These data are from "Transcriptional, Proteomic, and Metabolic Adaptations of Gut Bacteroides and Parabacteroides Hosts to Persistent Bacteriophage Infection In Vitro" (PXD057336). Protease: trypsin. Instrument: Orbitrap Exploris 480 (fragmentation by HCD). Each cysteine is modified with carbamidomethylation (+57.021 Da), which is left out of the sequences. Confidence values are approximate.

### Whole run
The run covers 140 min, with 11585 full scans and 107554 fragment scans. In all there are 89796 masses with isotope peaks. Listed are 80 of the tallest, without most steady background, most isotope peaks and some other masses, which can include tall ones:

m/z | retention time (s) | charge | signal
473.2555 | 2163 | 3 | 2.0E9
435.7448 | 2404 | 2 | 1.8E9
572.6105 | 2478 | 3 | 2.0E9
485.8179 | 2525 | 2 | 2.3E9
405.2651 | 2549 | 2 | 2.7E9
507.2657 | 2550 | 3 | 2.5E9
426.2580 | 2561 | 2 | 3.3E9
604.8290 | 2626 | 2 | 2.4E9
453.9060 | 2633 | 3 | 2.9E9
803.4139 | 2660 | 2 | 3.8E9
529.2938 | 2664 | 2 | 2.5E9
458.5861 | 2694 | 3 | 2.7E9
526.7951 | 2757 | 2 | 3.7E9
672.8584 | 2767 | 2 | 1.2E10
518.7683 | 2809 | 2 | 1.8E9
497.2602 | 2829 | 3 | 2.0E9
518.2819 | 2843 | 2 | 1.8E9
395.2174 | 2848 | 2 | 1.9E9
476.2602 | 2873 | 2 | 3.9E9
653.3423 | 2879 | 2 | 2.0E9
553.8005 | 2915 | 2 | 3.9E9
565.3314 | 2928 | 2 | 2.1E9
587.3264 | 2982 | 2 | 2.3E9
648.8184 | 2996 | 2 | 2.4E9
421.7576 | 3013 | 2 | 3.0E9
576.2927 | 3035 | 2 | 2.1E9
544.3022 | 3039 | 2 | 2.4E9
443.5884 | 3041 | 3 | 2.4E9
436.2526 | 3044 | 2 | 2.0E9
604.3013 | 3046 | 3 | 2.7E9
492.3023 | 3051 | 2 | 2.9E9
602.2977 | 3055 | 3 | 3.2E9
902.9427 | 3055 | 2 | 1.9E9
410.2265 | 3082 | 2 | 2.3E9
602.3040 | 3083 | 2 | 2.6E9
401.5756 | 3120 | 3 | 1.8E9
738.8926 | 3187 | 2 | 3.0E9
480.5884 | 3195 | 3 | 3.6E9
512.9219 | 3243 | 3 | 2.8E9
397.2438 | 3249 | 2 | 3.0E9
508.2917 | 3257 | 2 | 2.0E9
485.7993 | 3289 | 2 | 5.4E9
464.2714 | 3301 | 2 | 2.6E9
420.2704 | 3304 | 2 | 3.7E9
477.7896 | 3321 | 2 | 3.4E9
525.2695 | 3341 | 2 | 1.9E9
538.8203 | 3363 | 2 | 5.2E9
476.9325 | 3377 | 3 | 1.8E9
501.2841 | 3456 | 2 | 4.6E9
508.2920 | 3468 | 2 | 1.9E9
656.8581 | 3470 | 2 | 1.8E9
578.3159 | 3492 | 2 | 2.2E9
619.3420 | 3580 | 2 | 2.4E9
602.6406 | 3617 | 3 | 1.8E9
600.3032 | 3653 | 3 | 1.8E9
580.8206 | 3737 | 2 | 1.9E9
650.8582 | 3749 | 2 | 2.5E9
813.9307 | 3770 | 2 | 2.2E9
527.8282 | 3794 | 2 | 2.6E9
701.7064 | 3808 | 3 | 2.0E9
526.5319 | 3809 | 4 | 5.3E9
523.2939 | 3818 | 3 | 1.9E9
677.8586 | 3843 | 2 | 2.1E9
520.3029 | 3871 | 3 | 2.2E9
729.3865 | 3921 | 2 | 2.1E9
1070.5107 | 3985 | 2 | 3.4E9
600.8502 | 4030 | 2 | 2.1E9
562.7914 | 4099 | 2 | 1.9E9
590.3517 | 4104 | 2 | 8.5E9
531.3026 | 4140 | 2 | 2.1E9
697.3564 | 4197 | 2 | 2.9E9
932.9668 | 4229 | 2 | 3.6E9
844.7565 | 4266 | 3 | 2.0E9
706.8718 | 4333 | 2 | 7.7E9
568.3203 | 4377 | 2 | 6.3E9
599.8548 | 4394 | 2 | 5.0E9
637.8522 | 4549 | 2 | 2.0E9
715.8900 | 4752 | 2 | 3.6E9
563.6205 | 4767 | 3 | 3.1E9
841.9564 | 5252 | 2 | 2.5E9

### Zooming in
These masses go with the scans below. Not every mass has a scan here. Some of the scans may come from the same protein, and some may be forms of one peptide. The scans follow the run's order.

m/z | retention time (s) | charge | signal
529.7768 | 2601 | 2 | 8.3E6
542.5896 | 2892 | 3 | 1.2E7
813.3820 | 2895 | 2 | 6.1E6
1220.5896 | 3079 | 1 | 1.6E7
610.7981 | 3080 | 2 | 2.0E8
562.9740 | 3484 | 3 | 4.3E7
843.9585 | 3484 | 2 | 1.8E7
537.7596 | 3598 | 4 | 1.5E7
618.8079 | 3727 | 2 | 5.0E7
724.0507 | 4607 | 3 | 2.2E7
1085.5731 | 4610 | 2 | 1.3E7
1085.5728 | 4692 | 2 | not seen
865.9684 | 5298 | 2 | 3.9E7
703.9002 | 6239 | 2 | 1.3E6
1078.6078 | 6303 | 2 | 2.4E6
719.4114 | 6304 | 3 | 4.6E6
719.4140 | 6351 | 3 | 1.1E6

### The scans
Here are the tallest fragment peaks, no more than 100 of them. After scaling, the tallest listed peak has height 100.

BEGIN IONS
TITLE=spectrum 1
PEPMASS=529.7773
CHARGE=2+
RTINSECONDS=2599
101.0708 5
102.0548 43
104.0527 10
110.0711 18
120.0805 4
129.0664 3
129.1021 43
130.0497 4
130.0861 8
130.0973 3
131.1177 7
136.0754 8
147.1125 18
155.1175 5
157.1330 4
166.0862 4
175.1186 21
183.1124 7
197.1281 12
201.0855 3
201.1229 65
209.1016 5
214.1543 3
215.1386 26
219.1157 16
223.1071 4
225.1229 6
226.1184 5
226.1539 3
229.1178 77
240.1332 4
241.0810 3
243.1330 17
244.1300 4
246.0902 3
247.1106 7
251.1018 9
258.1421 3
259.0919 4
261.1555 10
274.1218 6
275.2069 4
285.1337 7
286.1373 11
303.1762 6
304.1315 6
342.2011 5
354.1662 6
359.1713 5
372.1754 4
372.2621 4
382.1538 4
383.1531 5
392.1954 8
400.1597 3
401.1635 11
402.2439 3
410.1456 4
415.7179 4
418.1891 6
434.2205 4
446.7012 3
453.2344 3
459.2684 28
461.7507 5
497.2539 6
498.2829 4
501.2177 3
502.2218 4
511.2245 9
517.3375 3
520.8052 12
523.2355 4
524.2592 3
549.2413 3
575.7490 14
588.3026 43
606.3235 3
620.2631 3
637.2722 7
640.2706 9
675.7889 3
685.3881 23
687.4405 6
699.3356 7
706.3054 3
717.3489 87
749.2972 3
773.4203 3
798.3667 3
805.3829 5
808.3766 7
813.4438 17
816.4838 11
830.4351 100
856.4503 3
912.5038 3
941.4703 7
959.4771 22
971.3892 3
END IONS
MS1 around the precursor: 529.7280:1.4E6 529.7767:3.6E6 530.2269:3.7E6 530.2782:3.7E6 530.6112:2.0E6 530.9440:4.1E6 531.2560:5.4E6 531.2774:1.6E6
Potential peptides:
* VEIEEGVQR [high]
Protein: GDP-L-fucose synthase (fcl, A0A6N2RPF8, Bacteroides intestinalis)
Peak annotations: 101.07 (immonium Q), 102.05 (immonium E), 175.12 (y(1)), 201.12 (a(2)), 215.14 (internal EI-CO), 225.12 (internal EI-H2O), 229.12 (b(2)), 241.08 (internal EE-H2O), 243.13 (internal EI), 259.09 (internal EE), 286.14 (internal EGV), 303.18 (y(2)), 342.20 (b(3)), 354.17 (internal EIE-H2O), 372.18 (internal EIE), 402.24 (y(3)), 415.72 (y(7) 2+), 453.23 (b(4)-H2O), 459.27 (y(4)), 501.22 (internal EIEE), 588.30 (y(5)), 699.34 (y(6)-H2O), 717.35 (y(6)), 830.44 (y(7)), 941.47 (y(8)-H2O), 959.48 (y(8))

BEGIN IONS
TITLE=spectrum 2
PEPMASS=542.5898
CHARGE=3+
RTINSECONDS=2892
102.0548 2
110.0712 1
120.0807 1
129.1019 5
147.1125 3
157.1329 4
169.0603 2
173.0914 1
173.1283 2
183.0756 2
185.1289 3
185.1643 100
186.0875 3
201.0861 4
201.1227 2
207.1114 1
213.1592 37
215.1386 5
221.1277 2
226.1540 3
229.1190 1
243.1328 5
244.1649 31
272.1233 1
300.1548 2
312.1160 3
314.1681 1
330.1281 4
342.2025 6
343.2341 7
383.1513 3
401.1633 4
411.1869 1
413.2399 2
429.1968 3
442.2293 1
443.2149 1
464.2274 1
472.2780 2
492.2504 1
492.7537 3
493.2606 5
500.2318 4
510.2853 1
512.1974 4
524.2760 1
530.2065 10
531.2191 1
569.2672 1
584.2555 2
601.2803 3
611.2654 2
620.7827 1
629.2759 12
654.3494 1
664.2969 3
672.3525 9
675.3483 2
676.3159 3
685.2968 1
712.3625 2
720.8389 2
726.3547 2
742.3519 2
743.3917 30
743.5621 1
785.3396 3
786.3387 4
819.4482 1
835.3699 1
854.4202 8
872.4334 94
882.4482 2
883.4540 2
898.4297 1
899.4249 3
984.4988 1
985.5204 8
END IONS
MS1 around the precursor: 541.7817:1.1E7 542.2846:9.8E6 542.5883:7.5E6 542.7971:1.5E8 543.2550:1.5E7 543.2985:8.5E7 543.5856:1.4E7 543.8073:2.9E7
Potential peptides:
* GQLSFDSSKPDGTMR [fairly high]
Protein: GDP-L-fucose synthase (fcl, A0A6N2RPF8, Bacteroides intestinalis)
Peak annotations: 120.08 (immonium F), 169.06 (b(2)-NH3), 186.09 (b(2)), 464.23 (y(4)), 601.28 (b(12)-H2O 2+), 620.78 (y(11) 2+), 664.30 (y(12) 2+), 676.32 (y(6)), 720.84 (y(13) 2+)
Another precursor seems to contribute: VIEAEAEVPK, charge 2, m/z 542.80; its peaks: 147.11 (y(1)), 213.16 (b(2)), 244.16 (y(2)), 342.20 (b(3)), 343.23 (y(3)), 413.24 (b(4)), 472.28 (y(4)), 672.35 (y(6)), 743.39 (y(7)), 872.43 (y(8)), 985.52 (y(9))

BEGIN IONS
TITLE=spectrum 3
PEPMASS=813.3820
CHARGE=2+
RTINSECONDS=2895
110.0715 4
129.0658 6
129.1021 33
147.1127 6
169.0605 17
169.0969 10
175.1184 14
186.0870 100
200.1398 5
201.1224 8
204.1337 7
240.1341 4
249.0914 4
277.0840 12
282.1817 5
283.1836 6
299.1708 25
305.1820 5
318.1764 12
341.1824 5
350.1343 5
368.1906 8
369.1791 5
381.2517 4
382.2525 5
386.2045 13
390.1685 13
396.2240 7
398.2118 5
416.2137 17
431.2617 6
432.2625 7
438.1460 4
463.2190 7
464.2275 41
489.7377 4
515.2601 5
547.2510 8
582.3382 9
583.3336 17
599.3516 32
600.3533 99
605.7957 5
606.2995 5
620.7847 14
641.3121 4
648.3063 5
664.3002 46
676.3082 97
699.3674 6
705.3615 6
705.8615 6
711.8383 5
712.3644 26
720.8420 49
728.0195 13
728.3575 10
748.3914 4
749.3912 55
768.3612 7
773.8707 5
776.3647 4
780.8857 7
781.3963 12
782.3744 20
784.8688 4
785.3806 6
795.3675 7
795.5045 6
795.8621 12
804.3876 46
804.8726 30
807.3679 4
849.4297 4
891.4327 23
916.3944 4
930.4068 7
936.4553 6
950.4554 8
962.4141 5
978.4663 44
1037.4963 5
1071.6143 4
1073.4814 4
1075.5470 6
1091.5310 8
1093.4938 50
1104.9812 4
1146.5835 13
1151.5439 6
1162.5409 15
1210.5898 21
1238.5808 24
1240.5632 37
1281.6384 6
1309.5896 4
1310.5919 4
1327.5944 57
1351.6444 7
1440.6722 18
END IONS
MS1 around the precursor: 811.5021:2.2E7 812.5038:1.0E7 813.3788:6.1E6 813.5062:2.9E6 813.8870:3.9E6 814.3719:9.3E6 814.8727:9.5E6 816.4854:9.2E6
Same neutral mass as scan 2, at another charge and at about the same time. The peaks in common include that scan's b(2), y(4), y(6), y(11) 2+, y(12) 2+ and y(13) 2+.
Potential peptides:
* GQLSFDSSKPDGTMR [high]
Protein: GDP-L-fucose synthase (fcl, A0A6N2RPF8, Bacteroides intestinalis)
Peak annotations: 169.06 (b(2)-NH3), 175.12 (y(1)), 186.09 (b(2)), 201.12 (internal LS), 299.17 (b(3)), 341.18 (internal KPD), 350.13 (internal SFD), 368.19 (b(4)-H2O), 369.18 (b(4)-NH3), 386.20 (b(4)), 463.22 (internal LSFD), 464.23 (y(4)), 489.74 (y(9) 2+), 515.26 (b(5)-H2O), 547.25 (y(10) 2+), 620.78 (y(11) 2+), 664.30 (y(12) 2+), 676.31 (y(6)), 711.84 (y(13)-H2O 2+), 720.84 (y(13) 2+), 776.36 (y(14)-NH3 2+), 784.87 (y(14) 2+), 804.87 (p-NH3 2+), 891.43 (y(8)), 950.46 (b(9)), 978.47 (y(9)), 1093.49 (y(10)), 1162.54 (b(11)), 1240.56 (y(11)), 1309.59 (y(12)-H2O), 1310.59 (y(12)-H2O iso1), 1327.59 (y(12)), 1440.67 (y(13))
Another precursor seems to contribute: M[Oxidation]EISNTSHPFYTGK, charge 2, m/z 814.36; its peaks: 147.11 (y(1)), 204.13 (y(2)), 277.08 (b(2)), 305.18 (y(3)), 390.17 (b(3)), 712.36 (y(6)), 849.43 (y(7)), 936.46 (y(8)), 1151.54 (y(10)), 1238.58 (y(11))

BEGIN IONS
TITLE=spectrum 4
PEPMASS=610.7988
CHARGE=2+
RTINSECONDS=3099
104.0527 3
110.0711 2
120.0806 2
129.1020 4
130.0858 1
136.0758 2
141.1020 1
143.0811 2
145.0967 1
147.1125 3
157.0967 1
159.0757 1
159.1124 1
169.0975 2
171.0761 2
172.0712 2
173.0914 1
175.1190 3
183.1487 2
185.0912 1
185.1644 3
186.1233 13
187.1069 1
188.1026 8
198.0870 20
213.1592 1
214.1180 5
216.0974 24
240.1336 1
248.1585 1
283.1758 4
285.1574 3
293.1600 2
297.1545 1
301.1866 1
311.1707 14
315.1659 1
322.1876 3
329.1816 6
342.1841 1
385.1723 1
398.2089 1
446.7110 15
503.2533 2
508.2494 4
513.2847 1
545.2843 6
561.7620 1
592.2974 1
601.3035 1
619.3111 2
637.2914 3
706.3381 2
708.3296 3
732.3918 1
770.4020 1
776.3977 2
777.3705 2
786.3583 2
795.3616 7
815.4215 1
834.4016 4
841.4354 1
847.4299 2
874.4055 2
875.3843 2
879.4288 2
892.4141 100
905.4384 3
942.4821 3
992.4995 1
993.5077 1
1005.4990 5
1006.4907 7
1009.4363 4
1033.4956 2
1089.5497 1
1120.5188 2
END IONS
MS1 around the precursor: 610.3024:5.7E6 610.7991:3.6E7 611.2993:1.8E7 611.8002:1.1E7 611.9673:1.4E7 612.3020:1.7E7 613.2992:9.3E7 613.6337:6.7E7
Potential peptides:
* NTIPSAEGEFR [high]
Protein: DUF1735 domain-containing protein (DWZ95_12130, A0A415N8P6, Bacteroides intestinalis)
Peak annotations: 120.08 (immonium F), 157.10 (internal PS-CO), 159.08 (internal SA), 175.12 (y(1)), 185.09 (internal PS), 188.10 (a(2)), 198.09 (b(2)-H2O), 216.10 (b(2)), 301.19 (a(3)), 311.17 (b(3)-H2O), 322.19 (y(2)), 329.18 (b(3)), 385.17 (internal PSAE), 446.71 (y(8) 2+), 503.25 (y(9) 2+), 508.25 (y(4)), 637.29 (y(5)), 708.33 (y(6)), 795.36 (y(7)), 874.41 (y(8)-H2O), 875.38 (y(8)-NH3), 892.41 (y(8)), 1005.50 (y(9))
Another precursor seems to contribute: VSDAASQWEVK, charge 2, m/z 610.30; its peaks: 147.11 (y(1)), 187.11 (b(2)), 776.40 (y(6)), 847.43 (y(7)), 1033.50 (y(9)), 1120.52 (y(10))

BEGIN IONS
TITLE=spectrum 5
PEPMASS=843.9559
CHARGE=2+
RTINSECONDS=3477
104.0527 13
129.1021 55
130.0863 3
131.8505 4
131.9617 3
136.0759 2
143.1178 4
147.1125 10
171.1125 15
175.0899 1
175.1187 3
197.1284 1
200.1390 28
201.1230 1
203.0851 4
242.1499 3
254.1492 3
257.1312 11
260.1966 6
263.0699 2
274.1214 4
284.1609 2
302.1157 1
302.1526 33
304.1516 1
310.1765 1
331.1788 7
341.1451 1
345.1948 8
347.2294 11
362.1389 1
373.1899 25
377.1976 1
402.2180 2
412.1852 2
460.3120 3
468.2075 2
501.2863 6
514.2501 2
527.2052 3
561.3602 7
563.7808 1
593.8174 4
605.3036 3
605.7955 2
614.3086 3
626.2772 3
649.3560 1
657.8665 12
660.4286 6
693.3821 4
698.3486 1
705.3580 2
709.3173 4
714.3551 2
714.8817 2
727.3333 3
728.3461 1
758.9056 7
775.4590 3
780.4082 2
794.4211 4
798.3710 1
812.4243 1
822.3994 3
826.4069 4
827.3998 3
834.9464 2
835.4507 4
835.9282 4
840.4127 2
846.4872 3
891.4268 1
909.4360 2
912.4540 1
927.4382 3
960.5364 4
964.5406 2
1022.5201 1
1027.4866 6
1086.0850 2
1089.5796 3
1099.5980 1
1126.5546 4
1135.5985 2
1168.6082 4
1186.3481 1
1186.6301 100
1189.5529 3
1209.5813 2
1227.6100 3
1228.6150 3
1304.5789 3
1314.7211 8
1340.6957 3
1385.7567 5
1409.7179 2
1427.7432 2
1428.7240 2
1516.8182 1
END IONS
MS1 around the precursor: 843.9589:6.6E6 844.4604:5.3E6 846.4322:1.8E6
Potential peptides:
* VAMAKPENADVTISLK [high]
Protein: DUF1735 domain-containing protein (DWZ95_12130, A0A415N8P6, Bacteroides intestinalis)
Peak annotations: 104.05 (immonium M), 129.10 (y(1)-H2O), 130.09 (y(1)-NH3), 143.12 (a(2)), 147.11 (y(1)), 171.11 (b(2)), 175.09 (internal AM-CO), 200.14 (internal AK), 201.12 (internal VT), 203.09 (internal AM), 260.20 (y(2)), 274.12 (internal AMA), 302.15 (b(3)), 331.18 (internal MAK), 341.15 (internal PEN), 345.19 (a(4)), 347.23 (y(3)), 373.19 (b(4)), 402.22 (internal AMAK), 412.19 (internal PENA), 460.31 (y(4)), 501.29 (b(5)), 514.25 (b(10) 2+), 527.21 (internal PENAD), 561.36 (y(5)), 563.78 (b(11) 2+), 593.82 (y(11) 2+), 605.30 (b(12)-H2O 2+), 605.80 (b(12)-NH3 2+), 614.31 (b(12) 2+), 626.28 (internal PENADV), 649.36 (y(12)-NH3 2+), 657.87 (y(12) 2+), 660.43 (y(6)), 693.38 (y(13) 2+), 705.36 (b(14)-H2O 2+), 714.36 (b(14) 2+), 758.91 (y(14) 2+), 775.46 (y(7)), 794.42 (y(15) 2+), 834.95 (p-H2O 2+), 835.45 (p-NH3 2+), 846.49 (y(8)), 912.45 (b(9)), 960.54 (y(9)), 1027.49 (b(10)), 1089.58 (y(10)), 1126.55 (b(11)), 1168.61 (y(11)-H2O), 1186.63 (y(11)), 1209.58 (b(12)-H2O), 1227.61 (b(12)), 1228.62 (b(12) iso1), 1314.72 (y(12)), 1340.70 (b(13)), 1385.76 (y(13)), 1409.72 (b(14)-H2O), 1516.82 (y(14))

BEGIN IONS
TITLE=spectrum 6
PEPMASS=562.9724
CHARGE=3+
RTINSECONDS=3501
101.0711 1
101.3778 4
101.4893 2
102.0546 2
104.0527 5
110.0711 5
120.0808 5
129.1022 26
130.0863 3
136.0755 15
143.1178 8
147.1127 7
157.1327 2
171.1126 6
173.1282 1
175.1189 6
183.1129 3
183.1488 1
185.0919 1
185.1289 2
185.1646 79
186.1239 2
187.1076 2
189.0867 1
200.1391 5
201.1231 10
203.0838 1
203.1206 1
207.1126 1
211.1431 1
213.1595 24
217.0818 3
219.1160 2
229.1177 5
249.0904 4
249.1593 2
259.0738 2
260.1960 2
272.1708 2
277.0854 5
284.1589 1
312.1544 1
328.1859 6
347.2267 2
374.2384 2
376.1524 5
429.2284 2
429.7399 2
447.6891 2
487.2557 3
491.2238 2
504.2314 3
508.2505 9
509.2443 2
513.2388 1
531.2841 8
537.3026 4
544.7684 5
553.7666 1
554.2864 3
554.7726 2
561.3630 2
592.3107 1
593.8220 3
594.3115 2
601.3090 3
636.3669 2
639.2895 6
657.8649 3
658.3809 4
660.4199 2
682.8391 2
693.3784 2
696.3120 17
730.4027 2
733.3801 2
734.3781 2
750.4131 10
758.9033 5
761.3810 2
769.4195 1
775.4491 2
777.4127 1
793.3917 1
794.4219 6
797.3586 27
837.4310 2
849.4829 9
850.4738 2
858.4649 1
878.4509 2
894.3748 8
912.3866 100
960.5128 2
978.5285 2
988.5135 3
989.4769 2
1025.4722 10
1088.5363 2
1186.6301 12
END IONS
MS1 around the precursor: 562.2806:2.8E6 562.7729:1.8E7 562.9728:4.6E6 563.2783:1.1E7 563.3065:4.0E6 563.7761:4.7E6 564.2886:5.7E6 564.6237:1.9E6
Same neutral mass as scan 5, in a different charge state and at about the same time. Recurring here: scan 5's y(6), y(7), y(11), y(11) 2+, y(12) 2+, y(13) 2+, y(14) 2+ and y(15) 2+.
Potential peptides:
* VAMAKPENADVTISLK [fairly high]
Protein: DUF1735 domain-containing protein (DWZ95_12130, A0A415N8P6, Bacteroides intestinalis)
Peak annotations: 102.05 (immonium E), 104.05 (immonium M), 129.10 (y(1)-H2O), 130.09 (y(1)-NH3), 143.12 (a(2)), 147.11 (y(1)), 171.11 (b(2)), 260.20 (y(2)), 347.23 (y(3)), 554.77 (b(11)-H2O 2+), 561.36 (y(5)), 593.82 (y(11) 2+), 657.86 (y(12) 2+), 660.42 (y(6)), 693.38 (y(13) 2+), 758.90 (y(14) 2+), 775.45 (y(7)), 794.42 (y(15) 2+), 1186.63 (y(11))
Another precursor seems to contribute: VIDTGMGFER, charge 2, m/z 562.77; its peaks: 175.12 (y(1)), 213.16 (b(2)), 328.19 (b(3)), 508.25 (y(4)), 639.29 (y(5)), 696.31 (y(6)), 797.36 (y(7)), 912.39 (y(8)), 1025.47 (y(9))

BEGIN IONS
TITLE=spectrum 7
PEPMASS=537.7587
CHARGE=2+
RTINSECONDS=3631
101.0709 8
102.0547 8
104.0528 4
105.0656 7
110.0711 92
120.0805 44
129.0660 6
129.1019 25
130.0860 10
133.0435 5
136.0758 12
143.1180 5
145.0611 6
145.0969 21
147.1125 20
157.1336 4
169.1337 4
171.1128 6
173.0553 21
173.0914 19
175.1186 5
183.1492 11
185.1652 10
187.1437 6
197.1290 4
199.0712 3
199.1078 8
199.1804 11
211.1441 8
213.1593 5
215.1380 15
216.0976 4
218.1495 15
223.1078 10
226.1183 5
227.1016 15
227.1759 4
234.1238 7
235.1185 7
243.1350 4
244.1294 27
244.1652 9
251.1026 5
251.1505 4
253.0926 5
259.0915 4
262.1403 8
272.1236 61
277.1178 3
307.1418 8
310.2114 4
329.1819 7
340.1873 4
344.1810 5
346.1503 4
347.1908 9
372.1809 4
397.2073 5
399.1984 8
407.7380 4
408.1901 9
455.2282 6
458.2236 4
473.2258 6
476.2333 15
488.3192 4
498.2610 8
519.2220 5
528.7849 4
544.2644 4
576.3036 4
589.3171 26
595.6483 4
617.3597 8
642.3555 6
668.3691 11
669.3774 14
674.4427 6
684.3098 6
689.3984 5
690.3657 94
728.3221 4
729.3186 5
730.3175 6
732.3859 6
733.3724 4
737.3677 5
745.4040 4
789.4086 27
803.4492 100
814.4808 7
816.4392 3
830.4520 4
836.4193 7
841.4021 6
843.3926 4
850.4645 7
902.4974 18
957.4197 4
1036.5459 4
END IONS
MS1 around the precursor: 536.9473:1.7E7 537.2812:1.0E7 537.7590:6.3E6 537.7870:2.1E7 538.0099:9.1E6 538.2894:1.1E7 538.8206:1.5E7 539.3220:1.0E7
Potential peptides: no confident match

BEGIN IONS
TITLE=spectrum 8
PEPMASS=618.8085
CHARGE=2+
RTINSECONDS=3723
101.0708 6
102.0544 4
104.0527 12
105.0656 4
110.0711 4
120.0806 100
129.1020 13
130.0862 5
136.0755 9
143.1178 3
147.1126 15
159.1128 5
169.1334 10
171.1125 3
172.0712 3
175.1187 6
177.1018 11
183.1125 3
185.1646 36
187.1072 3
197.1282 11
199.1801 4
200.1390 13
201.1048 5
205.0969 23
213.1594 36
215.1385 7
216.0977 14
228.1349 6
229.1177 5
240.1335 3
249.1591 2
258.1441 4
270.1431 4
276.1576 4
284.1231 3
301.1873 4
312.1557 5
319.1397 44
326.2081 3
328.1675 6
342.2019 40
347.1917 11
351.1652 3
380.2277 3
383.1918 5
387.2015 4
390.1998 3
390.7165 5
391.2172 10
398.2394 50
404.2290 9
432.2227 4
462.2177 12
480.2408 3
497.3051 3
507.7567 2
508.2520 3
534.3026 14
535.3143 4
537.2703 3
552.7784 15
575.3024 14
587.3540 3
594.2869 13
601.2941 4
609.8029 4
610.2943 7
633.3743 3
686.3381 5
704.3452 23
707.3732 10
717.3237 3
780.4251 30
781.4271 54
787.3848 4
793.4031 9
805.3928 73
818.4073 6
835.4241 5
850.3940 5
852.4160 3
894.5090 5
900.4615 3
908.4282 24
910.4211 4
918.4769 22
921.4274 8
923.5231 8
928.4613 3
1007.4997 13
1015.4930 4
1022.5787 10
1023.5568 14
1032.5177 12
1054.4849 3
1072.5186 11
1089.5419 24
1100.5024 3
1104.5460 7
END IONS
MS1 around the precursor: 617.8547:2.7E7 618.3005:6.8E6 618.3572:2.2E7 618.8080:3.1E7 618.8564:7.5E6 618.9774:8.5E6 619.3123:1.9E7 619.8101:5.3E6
Potential peptides:
* FGNLTELDAEK [high]
Protein: DUF1735 domain-containing protein (DWZ95_12130, A0A415N8P6, Bacteroides intestinalis)
Peak annotations: 102.05 (immonium E), 120.08 (immonium F), 129.10 (y(1)-H2O), 130.09 (y(1)-NH3), 147.11 (y(1)), 177.10 (a(2)), 205.10 (b(2)), 258.14 (y(2)-H2O), 276.16 (y(2)), 319.14 (b(3)), 347.19 (y(3)), 404.23 (a(4)), 432.22 (b(4)), 462.22 (y(4)), 507.76 (y(9)-H2O 2+), 508.25 (y(9)-NH3 2+), 575.30 (y(5)), 609.80 (p-H2O 2+), 610.29 (p-NH3 2+), 686.34 (y(6)-H2O), 704.35 (y(6)), 787.38 (y(7)-H2O), 805.39 (y(7)), 900.46 (y(8)-H2O), 918.48 (y(8)), 1015.49 (y(9)-NH3), 1032.52 (y(9)), 1072.52 (y(10)-NH3), 1089.54 (y(10))
Another precursor seems to contribute: SVEKDGYAAVQLGFQDK, charge 3, m/z 618.98; its peaks: 187.11 (b(2)), 390.20 (y(3)), 594.29 (y(5)), 707.37 (y(6)), 835.42 (y(7)), 850.39 (b(8)), 921.43 (b(9))

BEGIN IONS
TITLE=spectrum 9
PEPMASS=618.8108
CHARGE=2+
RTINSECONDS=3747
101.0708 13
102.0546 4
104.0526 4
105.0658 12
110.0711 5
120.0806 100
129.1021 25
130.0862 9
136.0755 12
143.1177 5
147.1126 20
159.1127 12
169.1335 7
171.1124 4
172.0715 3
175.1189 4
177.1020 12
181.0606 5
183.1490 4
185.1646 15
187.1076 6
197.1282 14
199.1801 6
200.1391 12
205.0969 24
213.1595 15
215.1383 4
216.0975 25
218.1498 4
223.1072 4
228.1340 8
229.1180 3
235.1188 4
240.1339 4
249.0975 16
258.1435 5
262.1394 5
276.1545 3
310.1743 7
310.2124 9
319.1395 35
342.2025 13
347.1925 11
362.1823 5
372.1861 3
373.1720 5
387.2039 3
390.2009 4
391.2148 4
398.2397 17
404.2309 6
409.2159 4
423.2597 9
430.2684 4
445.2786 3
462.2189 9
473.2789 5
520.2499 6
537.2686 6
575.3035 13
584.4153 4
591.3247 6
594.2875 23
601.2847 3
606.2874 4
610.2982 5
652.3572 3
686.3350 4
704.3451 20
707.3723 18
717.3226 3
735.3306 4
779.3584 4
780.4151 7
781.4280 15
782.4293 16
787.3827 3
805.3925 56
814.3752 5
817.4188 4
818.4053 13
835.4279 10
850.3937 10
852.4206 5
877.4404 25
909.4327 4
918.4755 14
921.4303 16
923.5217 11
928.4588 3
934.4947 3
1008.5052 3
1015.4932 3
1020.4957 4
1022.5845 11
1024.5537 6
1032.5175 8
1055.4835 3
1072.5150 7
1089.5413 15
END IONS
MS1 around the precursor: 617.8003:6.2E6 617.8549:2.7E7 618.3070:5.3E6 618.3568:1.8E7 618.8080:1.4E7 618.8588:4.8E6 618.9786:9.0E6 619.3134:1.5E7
The same precursor as scan 8 and at about the same time. Recurring here: that scan's y(3), y(4), y(5), y(6), y(7), y(8), y(9) and y(10).
Potential peptides:
* FGNLTELDAEK [high]
Protein: DUF1735 domain-containing protein (DWZ95_12130, A0A415N8P6, Bacteroides intestinalis)
Peak annotations: 102.05 (immonium E), 120.08 (immonium F), 129.10 (y(1)-H2O), 130.09 (y(1)-NH3), 147.11 (y(1)), 177.10 (a(2)), 205.10 (b(2)), 258.14 (y(2)-H2O), 276.15 (y(2)), 319.14 (b(3)), 347.19 (y(3)), 462.22 (y(4)), 575.30 (y(5)), 610.30 (p-NH3 2+), 686.34 (y(6)-H2O), 704.35 (y(6)), 787.38 (y(7)-H2O), 805.39 (y(7)), 918.48 (y(8)), 1015.49 (y(9)-NH3), 1032.52 (y(9)), 1089.54 (y(10))
Another precursor seems to contribute: SVEKDGYAAVQLGFQDK, charge 3, m/z 618.98; its peaks: 187.11 (b(2)), 262.14 (y(2)), 390.20 (y(3)), 537.27 (y(4)), 594.29 (y(5)), 707.37 (y(6)), 779.36 (b(7)), 835.43 (y(7)), 850.39 (b(8)), 921.43 (b(9)), 934.49 (y(8)), 1020.50 (b(10))

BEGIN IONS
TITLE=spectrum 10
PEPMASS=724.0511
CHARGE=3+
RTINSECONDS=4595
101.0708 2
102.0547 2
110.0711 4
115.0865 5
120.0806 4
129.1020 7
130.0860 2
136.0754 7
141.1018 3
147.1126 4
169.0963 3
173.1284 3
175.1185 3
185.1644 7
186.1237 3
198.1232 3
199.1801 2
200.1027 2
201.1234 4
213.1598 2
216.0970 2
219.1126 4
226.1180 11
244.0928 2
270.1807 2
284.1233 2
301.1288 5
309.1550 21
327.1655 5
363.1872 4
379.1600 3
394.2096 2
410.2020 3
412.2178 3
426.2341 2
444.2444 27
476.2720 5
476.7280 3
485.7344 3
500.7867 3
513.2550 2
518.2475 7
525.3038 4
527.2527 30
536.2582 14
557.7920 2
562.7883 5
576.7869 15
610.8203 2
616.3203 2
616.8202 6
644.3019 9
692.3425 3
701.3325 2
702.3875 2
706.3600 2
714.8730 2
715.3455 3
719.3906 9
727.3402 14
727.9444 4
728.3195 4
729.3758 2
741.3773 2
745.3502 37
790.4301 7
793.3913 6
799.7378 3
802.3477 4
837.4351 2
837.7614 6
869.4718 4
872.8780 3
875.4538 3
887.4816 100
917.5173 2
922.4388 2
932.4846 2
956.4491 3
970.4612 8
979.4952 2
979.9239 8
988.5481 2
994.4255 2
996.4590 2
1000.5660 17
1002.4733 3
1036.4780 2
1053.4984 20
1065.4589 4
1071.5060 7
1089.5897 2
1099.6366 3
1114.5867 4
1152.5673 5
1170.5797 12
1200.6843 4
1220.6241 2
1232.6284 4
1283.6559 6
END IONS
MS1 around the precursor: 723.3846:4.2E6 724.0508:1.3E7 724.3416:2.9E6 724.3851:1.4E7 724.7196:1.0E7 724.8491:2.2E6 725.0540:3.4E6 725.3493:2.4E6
Potential peptides:
* HYTLETPQTVIPAGSVLSEK [high]
Protein: DUF1735 domain-containing protein (DWZ95_12130, A0A415N8P6, Bacteroides intestinalis)
Peak annotations: 101.07 (immonium Q), 102.05 (immonium E), 110.07 (immonium H), 129.10 (y(1)-H2O), 130.09 (y(1)-NH3), 136.08 (immonium Y), 141.10 (internal PA-CO), 147.11 (y(1)), 169.10 (internal PA), 173.13 (internal TV-CO), 185.16 (internal VI-CO), 198.12 (internal PQ-CO), 201.12 (internal TV), 213.16 (internal VI), 216.10 (internal AGS), 226.12 (internal PQ), 301.13 (b(2)), 309.16 (internal TPQ-H2O), 327.17 (internal TPQ), 363.19 (y(3)), 412.22 (internal PAGSV), 426.23 (internal PQTV), 444.24 (y(9) 2+), 476.27 (y(4)), 476.73 (b(8)-H2O 2+), 485.73 (b(8) 2+), 500.79 (y(10) 2+), 525.30 (internal PAGSVL), 527.25 (b(9)-H2O 2+), 536.26 (b(9) 2+), 576.79 (b(10)-H2O 2+), 644.30 (b(5)), 719.39 (y(7)), 727.34 (b(6)-H2O), 745.35 (b(6)), 790.43 (y(8)), 869.47 (y(9)-H2O), 887.48 (y(9)), 970.46 (b(8)), 1000.57 (y(10)), 1053.50 (b(9)-H2O), 1071.51 (b(9)), 1099.64 (y(11)), 1152.57 (b(10)-H2O), 1170.58 (b(10)), 1200.68 (y(12)), 1283.66 (b(11))

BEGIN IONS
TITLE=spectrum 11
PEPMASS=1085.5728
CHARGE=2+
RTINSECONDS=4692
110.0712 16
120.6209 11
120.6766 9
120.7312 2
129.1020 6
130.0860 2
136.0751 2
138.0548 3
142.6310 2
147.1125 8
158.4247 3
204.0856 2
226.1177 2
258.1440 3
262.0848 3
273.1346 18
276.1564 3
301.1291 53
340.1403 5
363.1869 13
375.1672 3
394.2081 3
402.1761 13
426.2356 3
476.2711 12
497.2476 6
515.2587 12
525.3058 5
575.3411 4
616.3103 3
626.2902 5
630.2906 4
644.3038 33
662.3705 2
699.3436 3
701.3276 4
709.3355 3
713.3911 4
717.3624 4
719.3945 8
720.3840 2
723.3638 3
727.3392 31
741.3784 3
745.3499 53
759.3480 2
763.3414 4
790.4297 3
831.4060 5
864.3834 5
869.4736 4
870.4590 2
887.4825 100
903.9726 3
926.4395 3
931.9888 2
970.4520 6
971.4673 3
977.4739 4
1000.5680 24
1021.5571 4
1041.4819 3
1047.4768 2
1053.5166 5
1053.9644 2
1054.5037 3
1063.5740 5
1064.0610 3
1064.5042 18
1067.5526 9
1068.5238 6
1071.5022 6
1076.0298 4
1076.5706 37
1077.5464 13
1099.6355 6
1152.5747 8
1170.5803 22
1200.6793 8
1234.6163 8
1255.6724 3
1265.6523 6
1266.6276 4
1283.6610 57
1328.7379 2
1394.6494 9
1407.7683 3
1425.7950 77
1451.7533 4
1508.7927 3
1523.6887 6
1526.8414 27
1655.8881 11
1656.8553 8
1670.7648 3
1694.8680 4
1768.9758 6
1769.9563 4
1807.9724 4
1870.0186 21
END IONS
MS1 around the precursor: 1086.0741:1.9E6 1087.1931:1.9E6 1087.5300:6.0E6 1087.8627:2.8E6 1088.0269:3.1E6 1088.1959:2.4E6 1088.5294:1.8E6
The same neutral mass as scan 10, at another charge, but 2 min later. Shared peaks include that scan's y(3), y(4), y(7), y(8), y(9), y(10), y(11) and y(12).
Potential peptides:
* HYTLETPQTVIPAGSVLSEK [high]
Protein: DUF1735 domain-containing protein (DWZ95_12130, A0A415N8P6, Bacteroides intestinalis)
Peak annotations: 110.07 (immonium H), 129.10 (y(1)-H2O), 130.09 (y(1)-NH3), 136.08 (immonium Y), 147.11 (y(1)), 226.12 (internal PQ), 258.14 (y(2)-H2O), 273.13 (a(2)), 276.16 (y(2)), 301.13 (b(2)), 363.19 (y(3)), 402.18 (b(3)), 426.24 (internal PQTV), 476.27 (y(4)), 497.25 (b(4)-H2O), 515.26 (b(4)), 525.31 (internal PAGSVL), 575.34 (y(5)), 616.31 (a(5)), 626.29 (b(5)-H2O), 644.30 (b(5)), 662.37 (y(6)), 719.39 (y(7)), 727.34 (b(6)-H2O), 745.35 (b(6)), 790.43 (y(8)), 869.47 (y(9)-H2O), 870.46 (y(9)-NH3), 887.48 (y(9)), 970.45 (b(8)), 1000.57 (y(10)), 1071.50 (b(9)), 1076.57 (p-H2O 2+), 1099.64 (y(11)), 1152.57 (b(10)-H2O), 1170.58 (b(10)), 1200.68 (y(12)), 1255.67 (a(11)), 1265.65 (b(11)-H2O), 1266.63 (b(11)-NH3), 1283.66 (b(11)), 1328.74 (y(13)), 1407.77 (y(14)-H2O), 1425.80 (y(14)), 1451.75 (b(13)), 1526.84 (y(15)), 1655.89 (y(16)), 1694.87 (b(16)), 1768.98 (y(17)), 1807.97 (b(17)), 1870.02 (y(18))

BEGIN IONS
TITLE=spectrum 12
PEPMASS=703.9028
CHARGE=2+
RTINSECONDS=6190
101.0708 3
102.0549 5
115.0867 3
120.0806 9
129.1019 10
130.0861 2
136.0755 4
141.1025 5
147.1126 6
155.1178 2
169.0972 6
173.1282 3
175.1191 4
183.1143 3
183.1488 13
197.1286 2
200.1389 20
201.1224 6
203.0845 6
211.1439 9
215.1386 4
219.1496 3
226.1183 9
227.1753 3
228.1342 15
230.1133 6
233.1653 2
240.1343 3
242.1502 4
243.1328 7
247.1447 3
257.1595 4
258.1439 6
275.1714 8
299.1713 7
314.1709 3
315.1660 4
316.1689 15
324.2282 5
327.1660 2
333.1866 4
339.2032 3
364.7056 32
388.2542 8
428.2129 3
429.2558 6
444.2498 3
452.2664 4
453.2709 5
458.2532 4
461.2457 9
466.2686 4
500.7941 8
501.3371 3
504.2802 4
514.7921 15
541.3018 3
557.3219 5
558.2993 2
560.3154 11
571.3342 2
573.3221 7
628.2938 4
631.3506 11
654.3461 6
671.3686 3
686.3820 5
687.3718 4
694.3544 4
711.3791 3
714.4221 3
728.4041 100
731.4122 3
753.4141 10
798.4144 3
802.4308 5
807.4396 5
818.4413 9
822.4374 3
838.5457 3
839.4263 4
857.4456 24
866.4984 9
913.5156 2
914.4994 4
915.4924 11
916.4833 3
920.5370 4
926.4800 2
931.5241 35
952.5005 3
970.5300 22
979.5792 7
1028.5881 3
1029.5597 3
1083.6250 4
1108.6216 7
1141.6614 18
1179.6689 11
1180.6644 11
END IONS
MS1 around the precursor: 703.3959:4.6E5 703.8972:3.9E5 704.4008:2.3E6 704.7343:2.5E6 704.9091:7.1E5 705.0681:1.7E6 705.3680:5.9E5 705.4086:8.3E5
Potential peptides:
* NLAELIVSTVGYK [fairly high]
Protein: GDP-L-fucose synthase (fcl, A0A6N2RPF8, Bacteroides intestinalis)
Peak annotations: 102.05 (immonium E), 129.10 (y(1)-H2O), 130.09 (y(1)-NH3), 136.08 (immonium Y), 147.11 (y(1)), 200.14 (a(2)), 228.13 (b(2)), 299.17 (b(3)), 428.21 (b(4)), 466.27 (y(4)), 541.30 (b(5)), 654.35 (y(6)), 753.41 (y(7)), 866.50 (y(8)), 979.58 (y(9)), 1108.62 (y(10)), 1179.67 (y(11)), 1180.66 (y(11) iso1)

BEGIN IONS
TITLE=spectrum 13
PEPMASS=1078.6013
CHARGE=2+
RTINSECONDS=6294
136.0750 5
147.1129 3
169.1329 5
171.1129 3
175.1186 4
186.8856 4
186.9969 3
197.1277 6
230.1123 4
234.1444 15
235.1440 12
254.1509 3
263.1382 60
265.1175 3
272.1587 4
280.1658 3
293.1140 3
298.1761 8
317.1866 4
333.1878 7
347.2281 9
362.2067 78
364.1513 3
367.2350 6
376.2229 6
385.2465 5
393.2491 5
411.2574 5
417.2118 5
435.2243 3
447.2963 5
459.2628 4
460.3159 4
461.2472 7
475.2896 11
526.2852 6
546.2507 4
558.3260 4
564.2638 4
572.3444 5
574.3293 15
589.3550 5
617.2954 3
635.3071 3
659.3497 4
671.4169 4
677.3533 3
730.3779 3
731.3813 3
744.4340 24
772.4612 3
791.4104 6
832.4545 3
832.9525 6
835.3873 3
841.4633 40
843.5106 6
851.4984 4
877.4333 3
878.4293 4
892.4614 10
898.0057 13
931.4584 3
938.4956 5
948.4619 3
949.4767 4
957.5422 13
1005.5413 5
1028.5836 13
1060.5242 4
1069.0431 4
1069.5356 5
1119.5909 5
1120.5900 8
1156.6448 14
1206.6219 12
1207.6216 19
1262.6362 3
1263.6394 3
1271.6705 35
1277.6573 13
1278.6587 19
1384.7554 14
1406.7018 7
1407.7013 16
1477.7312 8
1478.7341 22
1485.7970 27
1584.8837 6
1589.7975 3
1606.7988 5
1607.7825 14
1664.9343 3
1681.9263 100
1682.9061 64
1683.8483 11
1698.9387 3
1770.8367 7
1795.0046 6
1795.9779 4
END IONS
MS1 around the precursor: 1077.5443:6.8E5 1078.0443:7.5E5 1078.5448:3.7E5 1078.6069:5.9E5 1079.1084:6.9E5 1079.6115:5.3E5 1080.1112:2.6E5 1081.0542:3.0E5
Potential peptides:
* VYVLPVTIDQANVGILQSAR [high]
Protein: DUF1735 domain-containing protein (DWZ95_12130, A0A415N8P6, Bacteroides intestinalis)
Peak annotations: 136.08 (immonium Y), 169.13 (internal PV-CO), 175.12 (y(1)), 197.13 (internal PV), 235.14 (a(2)), 263.14 (b(2)), 280.17 (internal PVT-H2O), 298.18 (internal PVT), 333.19 (y(3)), 362.21 (b(3)), 376.22 (internal YVL), 411.26 (internal LPVT), 447.30 (a(4)), 461.25 (y(4)), 475.29 (b(4)), 526.29 (internal PVTID), 572.34 (b(5)), 574.33 (y(5)), 671.42 (b(6)), 744.43 (y(7)), 772.46 (b(7)), 832.45 (y(16)-H2O 2+), 832.95 (y(16)-NH3 2+), 841.46 (y(16) 2+), 843.51 (y(8)), 898.01 (y(17) 2+), 957.54 (y(9)), 1028.58 (y(10)), 1156.64 (y(11)), 1271.67 (y(12)), 1384.76 (y(13)), 1485.80 (y(14)), 1584.88 (y(15)), 1681.93 (y(16)), 1795.00 (y(17))
Another precursor seems to contribute: IGLTYEAEASNLTSDEIISK, charge 2, m/z 1077.55; its peaks: 147.11 (y(1)), 171.11 (b(2)), 234.14 (y(2)), 347.23 (y(3)), 385.25 (b(4)), 460.32 (y(4)), 589.36 (y(5)), 677.35 (b(6)), 791.41 (y(7)), 877.43 (b(8)), 892.46 (y(8)), 948.46 (b(9)), 1005.54 (y(9)), 1119.59 (y(10)), 1206.62 (y(11)), 1277.66 (y(12)), 1406.70 (y(13)), 1477.73 (y(14))

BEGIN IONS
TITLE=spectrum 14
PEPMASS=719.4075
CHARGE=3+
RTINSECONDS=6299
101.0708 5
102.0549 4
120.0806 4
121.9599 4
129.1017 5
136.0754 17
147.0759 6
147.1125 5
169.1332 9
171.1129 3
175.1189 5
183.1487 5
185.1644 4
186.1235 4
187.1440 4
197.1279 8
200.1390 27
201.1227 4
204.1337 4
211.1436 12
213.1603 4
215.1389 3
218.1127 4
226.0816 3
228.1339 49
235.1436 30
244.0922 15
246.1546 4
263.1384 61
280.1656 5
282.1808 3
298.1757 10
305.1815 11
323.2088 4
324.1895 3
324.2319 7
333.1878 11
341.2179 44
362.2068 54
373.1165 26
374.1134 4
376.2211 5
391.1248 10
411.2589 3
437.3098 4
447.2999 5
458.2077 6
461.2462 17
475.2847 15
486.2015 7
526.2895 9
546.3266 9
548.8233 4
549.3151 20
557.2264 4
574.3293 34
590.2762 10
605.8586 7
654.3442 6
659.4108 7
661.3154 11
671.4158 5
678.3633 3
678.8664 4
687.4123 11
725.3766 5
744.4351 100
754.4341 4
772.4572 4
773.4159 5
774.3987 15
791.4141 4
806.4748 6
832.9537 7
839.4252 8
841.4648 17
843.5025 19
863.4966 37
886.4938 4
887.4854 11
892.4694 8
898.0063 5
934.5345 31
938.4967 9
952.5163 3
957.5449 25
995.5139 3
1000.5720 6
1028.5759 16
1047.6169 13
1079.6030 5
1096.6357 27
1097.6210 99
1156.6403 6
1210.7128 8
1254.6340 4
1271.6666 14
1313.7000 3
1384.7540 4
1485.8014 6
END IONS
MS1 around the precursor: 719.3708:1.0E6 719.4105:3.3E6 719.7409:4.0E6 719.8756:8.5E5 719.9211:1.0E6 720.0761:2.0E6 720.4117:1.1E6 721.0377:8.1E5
The same neutral mass as scan 13, at another charge and at about the same time. Shared peaks include that scan's y(9), y(10), y(11), y(12), y(13), y(14), y(16) 2+ and y(17) 2+.
Potential peptides:
* VYVLPVTIDQANVGILQSAR [high]
Protein: DUF1735 domain-containing protein (DWZ95_12130, A0A415N8P6, Bacteroides intestinalis)
Peak annotations: 101.07 (immonium Q), 136.08 (immonium Y), 175.12 (y(1)), 235.14 (a(2)), 246.15 (y(2)), 263.14 (b(2)), 280.17 (internal PVT-H2O), 298.18 (internal PVT), 333.19 (y(3)), 362.21 (b(3)), 376.22 (internal YVL), 411.26 (internal LPVT), 461.25 (y(4)), 526.29 (internal PVTID), 574.33 (y(5)), 654.34 (internal PVTIDQ), 671.42 (b(6)), 687.41 (y(6)), 744.44 (y(7)), 772.46 (b(7)), 832.95 (y(16)-NH3 2+), 841.46 (y(16) 2+), 843.50 (y(8)), 898.01 (y(17) 2+), 957.54 (y(9)), 1000.57 (b(9)), 1028.58 (y(10)), 1156.64 (y(11)), 1254.63 (y(12)-NH3), 1271.67 (y(12)), 1313.70 (b(12)), 1384.75 (y(13)), 1485.80 (y(14))
Another precursor seems to contribute: ENM[Oxidation]LAGFIAGITGK, charge 2, m/z 719.37; its peaks: 147.11 (y(1)), 204.13 (y(2)), 244.09 (b(2)), 305.18 (y(3)), 391.12 (b(3)), 475.28 (y(5)), 546.33 (y(6)), 659.41 (y(7)), 806.47 (y(8)), 863.50 (y(9)), 934.53 (y(10)), 1047.62 (y(11))

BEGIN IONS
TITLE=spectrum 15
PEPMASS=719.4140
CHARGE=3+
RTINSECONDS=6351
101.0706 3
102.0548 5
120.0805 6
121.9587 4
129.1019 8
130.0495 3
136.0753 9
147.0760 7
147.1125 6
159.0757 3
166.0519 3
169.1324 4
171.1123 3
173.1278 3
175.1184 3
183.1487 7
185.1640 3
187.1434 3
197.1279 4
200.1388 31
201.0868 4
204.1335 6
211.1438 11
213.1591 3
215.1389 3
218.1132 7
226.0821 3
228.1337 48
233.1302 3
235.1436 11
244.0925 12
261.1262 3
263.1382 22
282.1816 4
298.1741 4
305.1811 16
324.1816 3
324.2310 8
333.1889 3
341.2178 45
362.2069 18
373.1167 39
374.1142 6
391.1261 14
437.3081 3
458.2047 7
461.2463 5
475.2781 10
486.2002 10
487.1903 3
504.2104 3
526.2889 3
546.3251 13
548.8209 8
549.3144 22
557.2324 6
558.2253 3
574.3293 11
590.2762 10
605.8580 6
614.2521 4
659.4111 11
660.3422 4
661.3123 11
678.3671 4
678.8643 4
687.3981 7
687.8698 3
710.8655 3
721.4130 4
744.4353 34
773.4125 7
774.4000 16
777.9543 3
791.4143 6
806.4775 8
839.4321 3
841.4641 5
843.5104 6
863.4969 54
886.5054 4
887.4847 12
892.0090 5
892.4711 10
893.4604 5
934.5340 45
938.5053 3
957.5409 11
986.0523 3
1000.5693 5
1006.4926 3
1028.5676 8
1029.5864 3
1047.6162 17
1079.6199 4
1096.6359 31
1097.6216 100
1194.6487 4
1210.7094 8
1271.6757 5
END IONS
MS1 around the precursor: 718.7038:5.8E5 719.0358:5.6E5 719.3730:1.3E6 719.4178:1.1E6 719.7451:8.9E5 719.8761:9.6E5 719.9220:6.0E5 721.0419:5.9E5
The same precursor as scan 14. Recurring here: that scan's y(3), y(4), y(5), y(7), y(8), y(9), y(12) and y(16) 2+.
Potential peptides:
* VYVLPVTIDQANVGILQSAR [fairly high]
Protein: DUF1735 domain-containing protein (DWZ95_12130, A0A415N8P6, Bacteroides intestinalis)
Peak annotations: 101.07 (immonium Q), 136.08 (immonium Y), 175.12 (y(1)), 235.14 (a(2)), 263.14 (b(2)), 333.19 (y(3)), 362.21 (b(3)), 461.25 (y(4)), 574.33 (y(5)), 744.44 (y(7)), 841.46 (y(16) 2+), 843.51 (y(8)), 957.54 (y(9)), 1000.57 (b(9)), 1271.68 (y(12))
Another precursor seems to contribute: ENM[Oxidation]LAGFIAGITGK, charge 2, m/z 719.37; its peaks: 147.11 (y(1)), 204.13 (y(2)), 244.09 (b(2)), 305.18 (y(3)), 391.13 (b(3)), 504.21 (b(4)), 546.33 (y(6)), 659.41 (y(7)), 806.48 (y(8)), 863.50 (y(9)), 934.53 (y(10)), 1047.62 (y(11)), 1194.65 (y(12))

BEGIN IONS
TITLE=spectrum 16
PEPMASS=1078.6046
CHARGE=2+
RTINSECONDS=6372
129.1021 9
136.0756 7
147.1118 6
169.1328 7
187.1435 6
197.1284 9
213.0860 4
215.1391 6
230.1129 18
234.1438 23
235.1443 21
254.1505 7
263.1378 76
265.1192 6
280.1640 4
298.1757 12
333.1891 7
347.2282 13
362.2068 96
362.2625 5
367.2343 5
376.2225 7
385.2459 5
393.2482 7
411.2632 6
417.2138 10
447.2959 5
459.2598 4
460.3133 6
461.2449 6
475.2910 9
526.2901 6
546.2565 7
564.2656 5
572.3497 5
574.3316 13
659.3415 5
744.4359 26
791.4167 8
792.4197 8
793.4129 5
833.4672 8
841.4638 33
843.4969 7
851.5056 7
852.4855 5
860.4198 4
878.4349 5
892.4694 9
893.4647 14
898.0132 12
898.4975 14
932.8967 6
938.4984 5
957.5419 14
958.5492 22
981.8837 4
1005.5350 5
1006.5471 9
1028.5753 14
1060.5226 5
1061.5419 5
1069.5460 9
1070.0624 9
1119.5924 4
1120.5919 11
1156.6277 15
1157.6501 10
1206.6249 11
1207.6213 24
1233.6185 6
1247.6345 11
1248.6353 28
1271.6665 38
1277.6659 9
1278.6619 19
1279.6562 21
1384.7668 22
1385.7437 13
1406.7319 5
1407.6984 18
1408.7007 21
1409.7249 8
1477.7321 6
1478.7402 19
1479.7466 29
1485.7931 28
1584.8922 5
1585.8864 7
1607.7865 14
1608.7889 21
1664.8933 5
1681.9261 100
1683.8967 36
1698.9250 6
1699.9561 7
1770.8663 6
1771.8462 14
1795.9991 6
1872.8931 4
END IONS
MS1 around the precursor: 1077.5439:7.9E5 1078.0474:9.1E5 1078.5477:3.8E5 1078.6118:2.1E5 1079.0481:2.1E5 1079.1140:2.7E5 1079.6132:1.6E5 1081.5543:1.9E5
Same neutral mass as scan 14, in a different charge state. The peaks in common include that scan's y(9), y(10), y(11), y(12), y(13), y(14), y(16) 2+ and y(17) 2+.
Potential peptides:
* VYVLPVTIDQANVGILQSAR [high]
Protein: DUF1735 domain-containing protein (DWZ95_12130, A0A415N8P6, Bacteroides intestinalis)
Peak annotations: 136.08 (immonium Y), 169.13 (internal PV-CO), 187.14 (internal TI-CO), 197.13 (internal PV), 215.14 (internal TI), 235.14 (a(2)), 263.14 (b(2)), 280.16 (internal PVT-H2O), 298.18 (internal PVT), 333.19 (y(3)), 362.21 (b(3)), 376.22 (internal YVL), 447.30 (a(4)), 461.24 (y(4)), 475.29 (b(4)), 526.29 (internal PVTID), 572.35 (b(5)), 574.33 (y(5)), 744.44 (y(7)), 841.46 (y(16) 2+), 843.50 (y(8)), 898.01 (y(17) 2+), 957.54 (y(9)), 1028.58 (y(10)), 1156.63 (y(11)), 1271.67 (y(12)), 1384.77 (y(13)), 1485.79 (y(14)), 1584.89 (y(15)), 1585.89 (y(15) iso1), 1664.89 (y(16)-NH3), 1681.93 (y(16))
Another precursor seems to contribute: IGLTYEAEASNLTSDEIISK, charge 2, m/z 1077.54; its peaks: 147.11 (y(1)), 234.14 (y(2)), 347.23 (y(3)), 385.25 (b(4)), 460.31 (y(4)), 791.42 (y(7)), 1119.59 (y(10)), 1206.62 (y(11)), 1477.73 (y(14))

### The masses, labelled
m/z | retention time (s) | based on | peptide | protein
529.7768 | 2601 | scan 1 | VEIEEGVQR | fcl
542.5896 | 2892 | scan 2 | GQLSFDSSKPDGTMR | fcl
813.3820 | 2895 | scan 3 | GQLSFDSSKPDGTMR | fcl
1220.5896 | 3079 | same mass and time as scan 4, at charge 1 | NTIPSAEGEFR | DUF1735 domain-containing protein (A0A415N8P6)
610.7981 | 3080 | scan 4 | NTIPSAEGEFR | DUF1735 domain-containing protein (A0A415N8P6)
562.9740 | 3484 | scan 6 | VAMAKPENADVTISLK | DUF1735 domain-containing protein (A0A415N8P6)
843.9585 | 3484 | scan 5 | VAMAKPENADVTISLK | DUF1735 domain-containing protein (A0A415N8P6)
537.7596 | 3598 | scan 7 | unassigned | -
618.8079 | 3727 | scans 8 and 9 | FGNLTELDAEK | DUF1735 domain-containing protein (A0A415N8P6)
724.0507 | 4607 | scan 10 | HYTLETPQTVIPAGSVLSEK | DUF1735 domain-containing protein (A0A415N8P6)
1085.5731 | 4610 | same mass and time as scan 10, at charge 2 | HYTLETPQTVIPAGSVLSEK | DUF1735 domain-containing protein (A0A415N8P6)
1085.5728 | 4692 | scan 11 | HYTLETPQTVIPAGSVLSEK | DUF1735 domain-containing protein (A0A415N8P6)
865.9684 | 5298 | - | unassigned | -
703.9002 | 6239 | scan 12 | NLAELIVSTVGYK | fcl
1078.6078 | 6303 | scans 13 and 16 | VYVLPVTIDQANVGILQSAR | DUF1735 domain-containing protein (A0A415N8P6)
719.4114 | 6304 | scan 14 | VYVLPVTIDQANVGILQSAR | DUF1735 domain-containing protein (A0A415N8P6)
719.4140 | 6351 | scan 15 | VYVLPVTIDQANVGILQSAR | DUF1735 domain-containing protein (A0A415N8P6)

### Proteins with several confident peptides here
- Scans 1, 2, 3 and 12: 3 peptides of GDP-L-fucose synthase (fcl, A0A6N2RPF8, Bacteroides intestinalis). These scans cover residues 298-325 and 342-350 of its 358 residues.
- Scans 4, 5, 6, 8, 9, 10, 11, 13, 14, 15 and 16: 5 peptides of DUF1735 domain-containing protein (DWZ95_12130, A0A415N8P6, Bacteroides intestinalis). These scans cover residues 47-73, 97-116 and 121-151 of its 384 residues.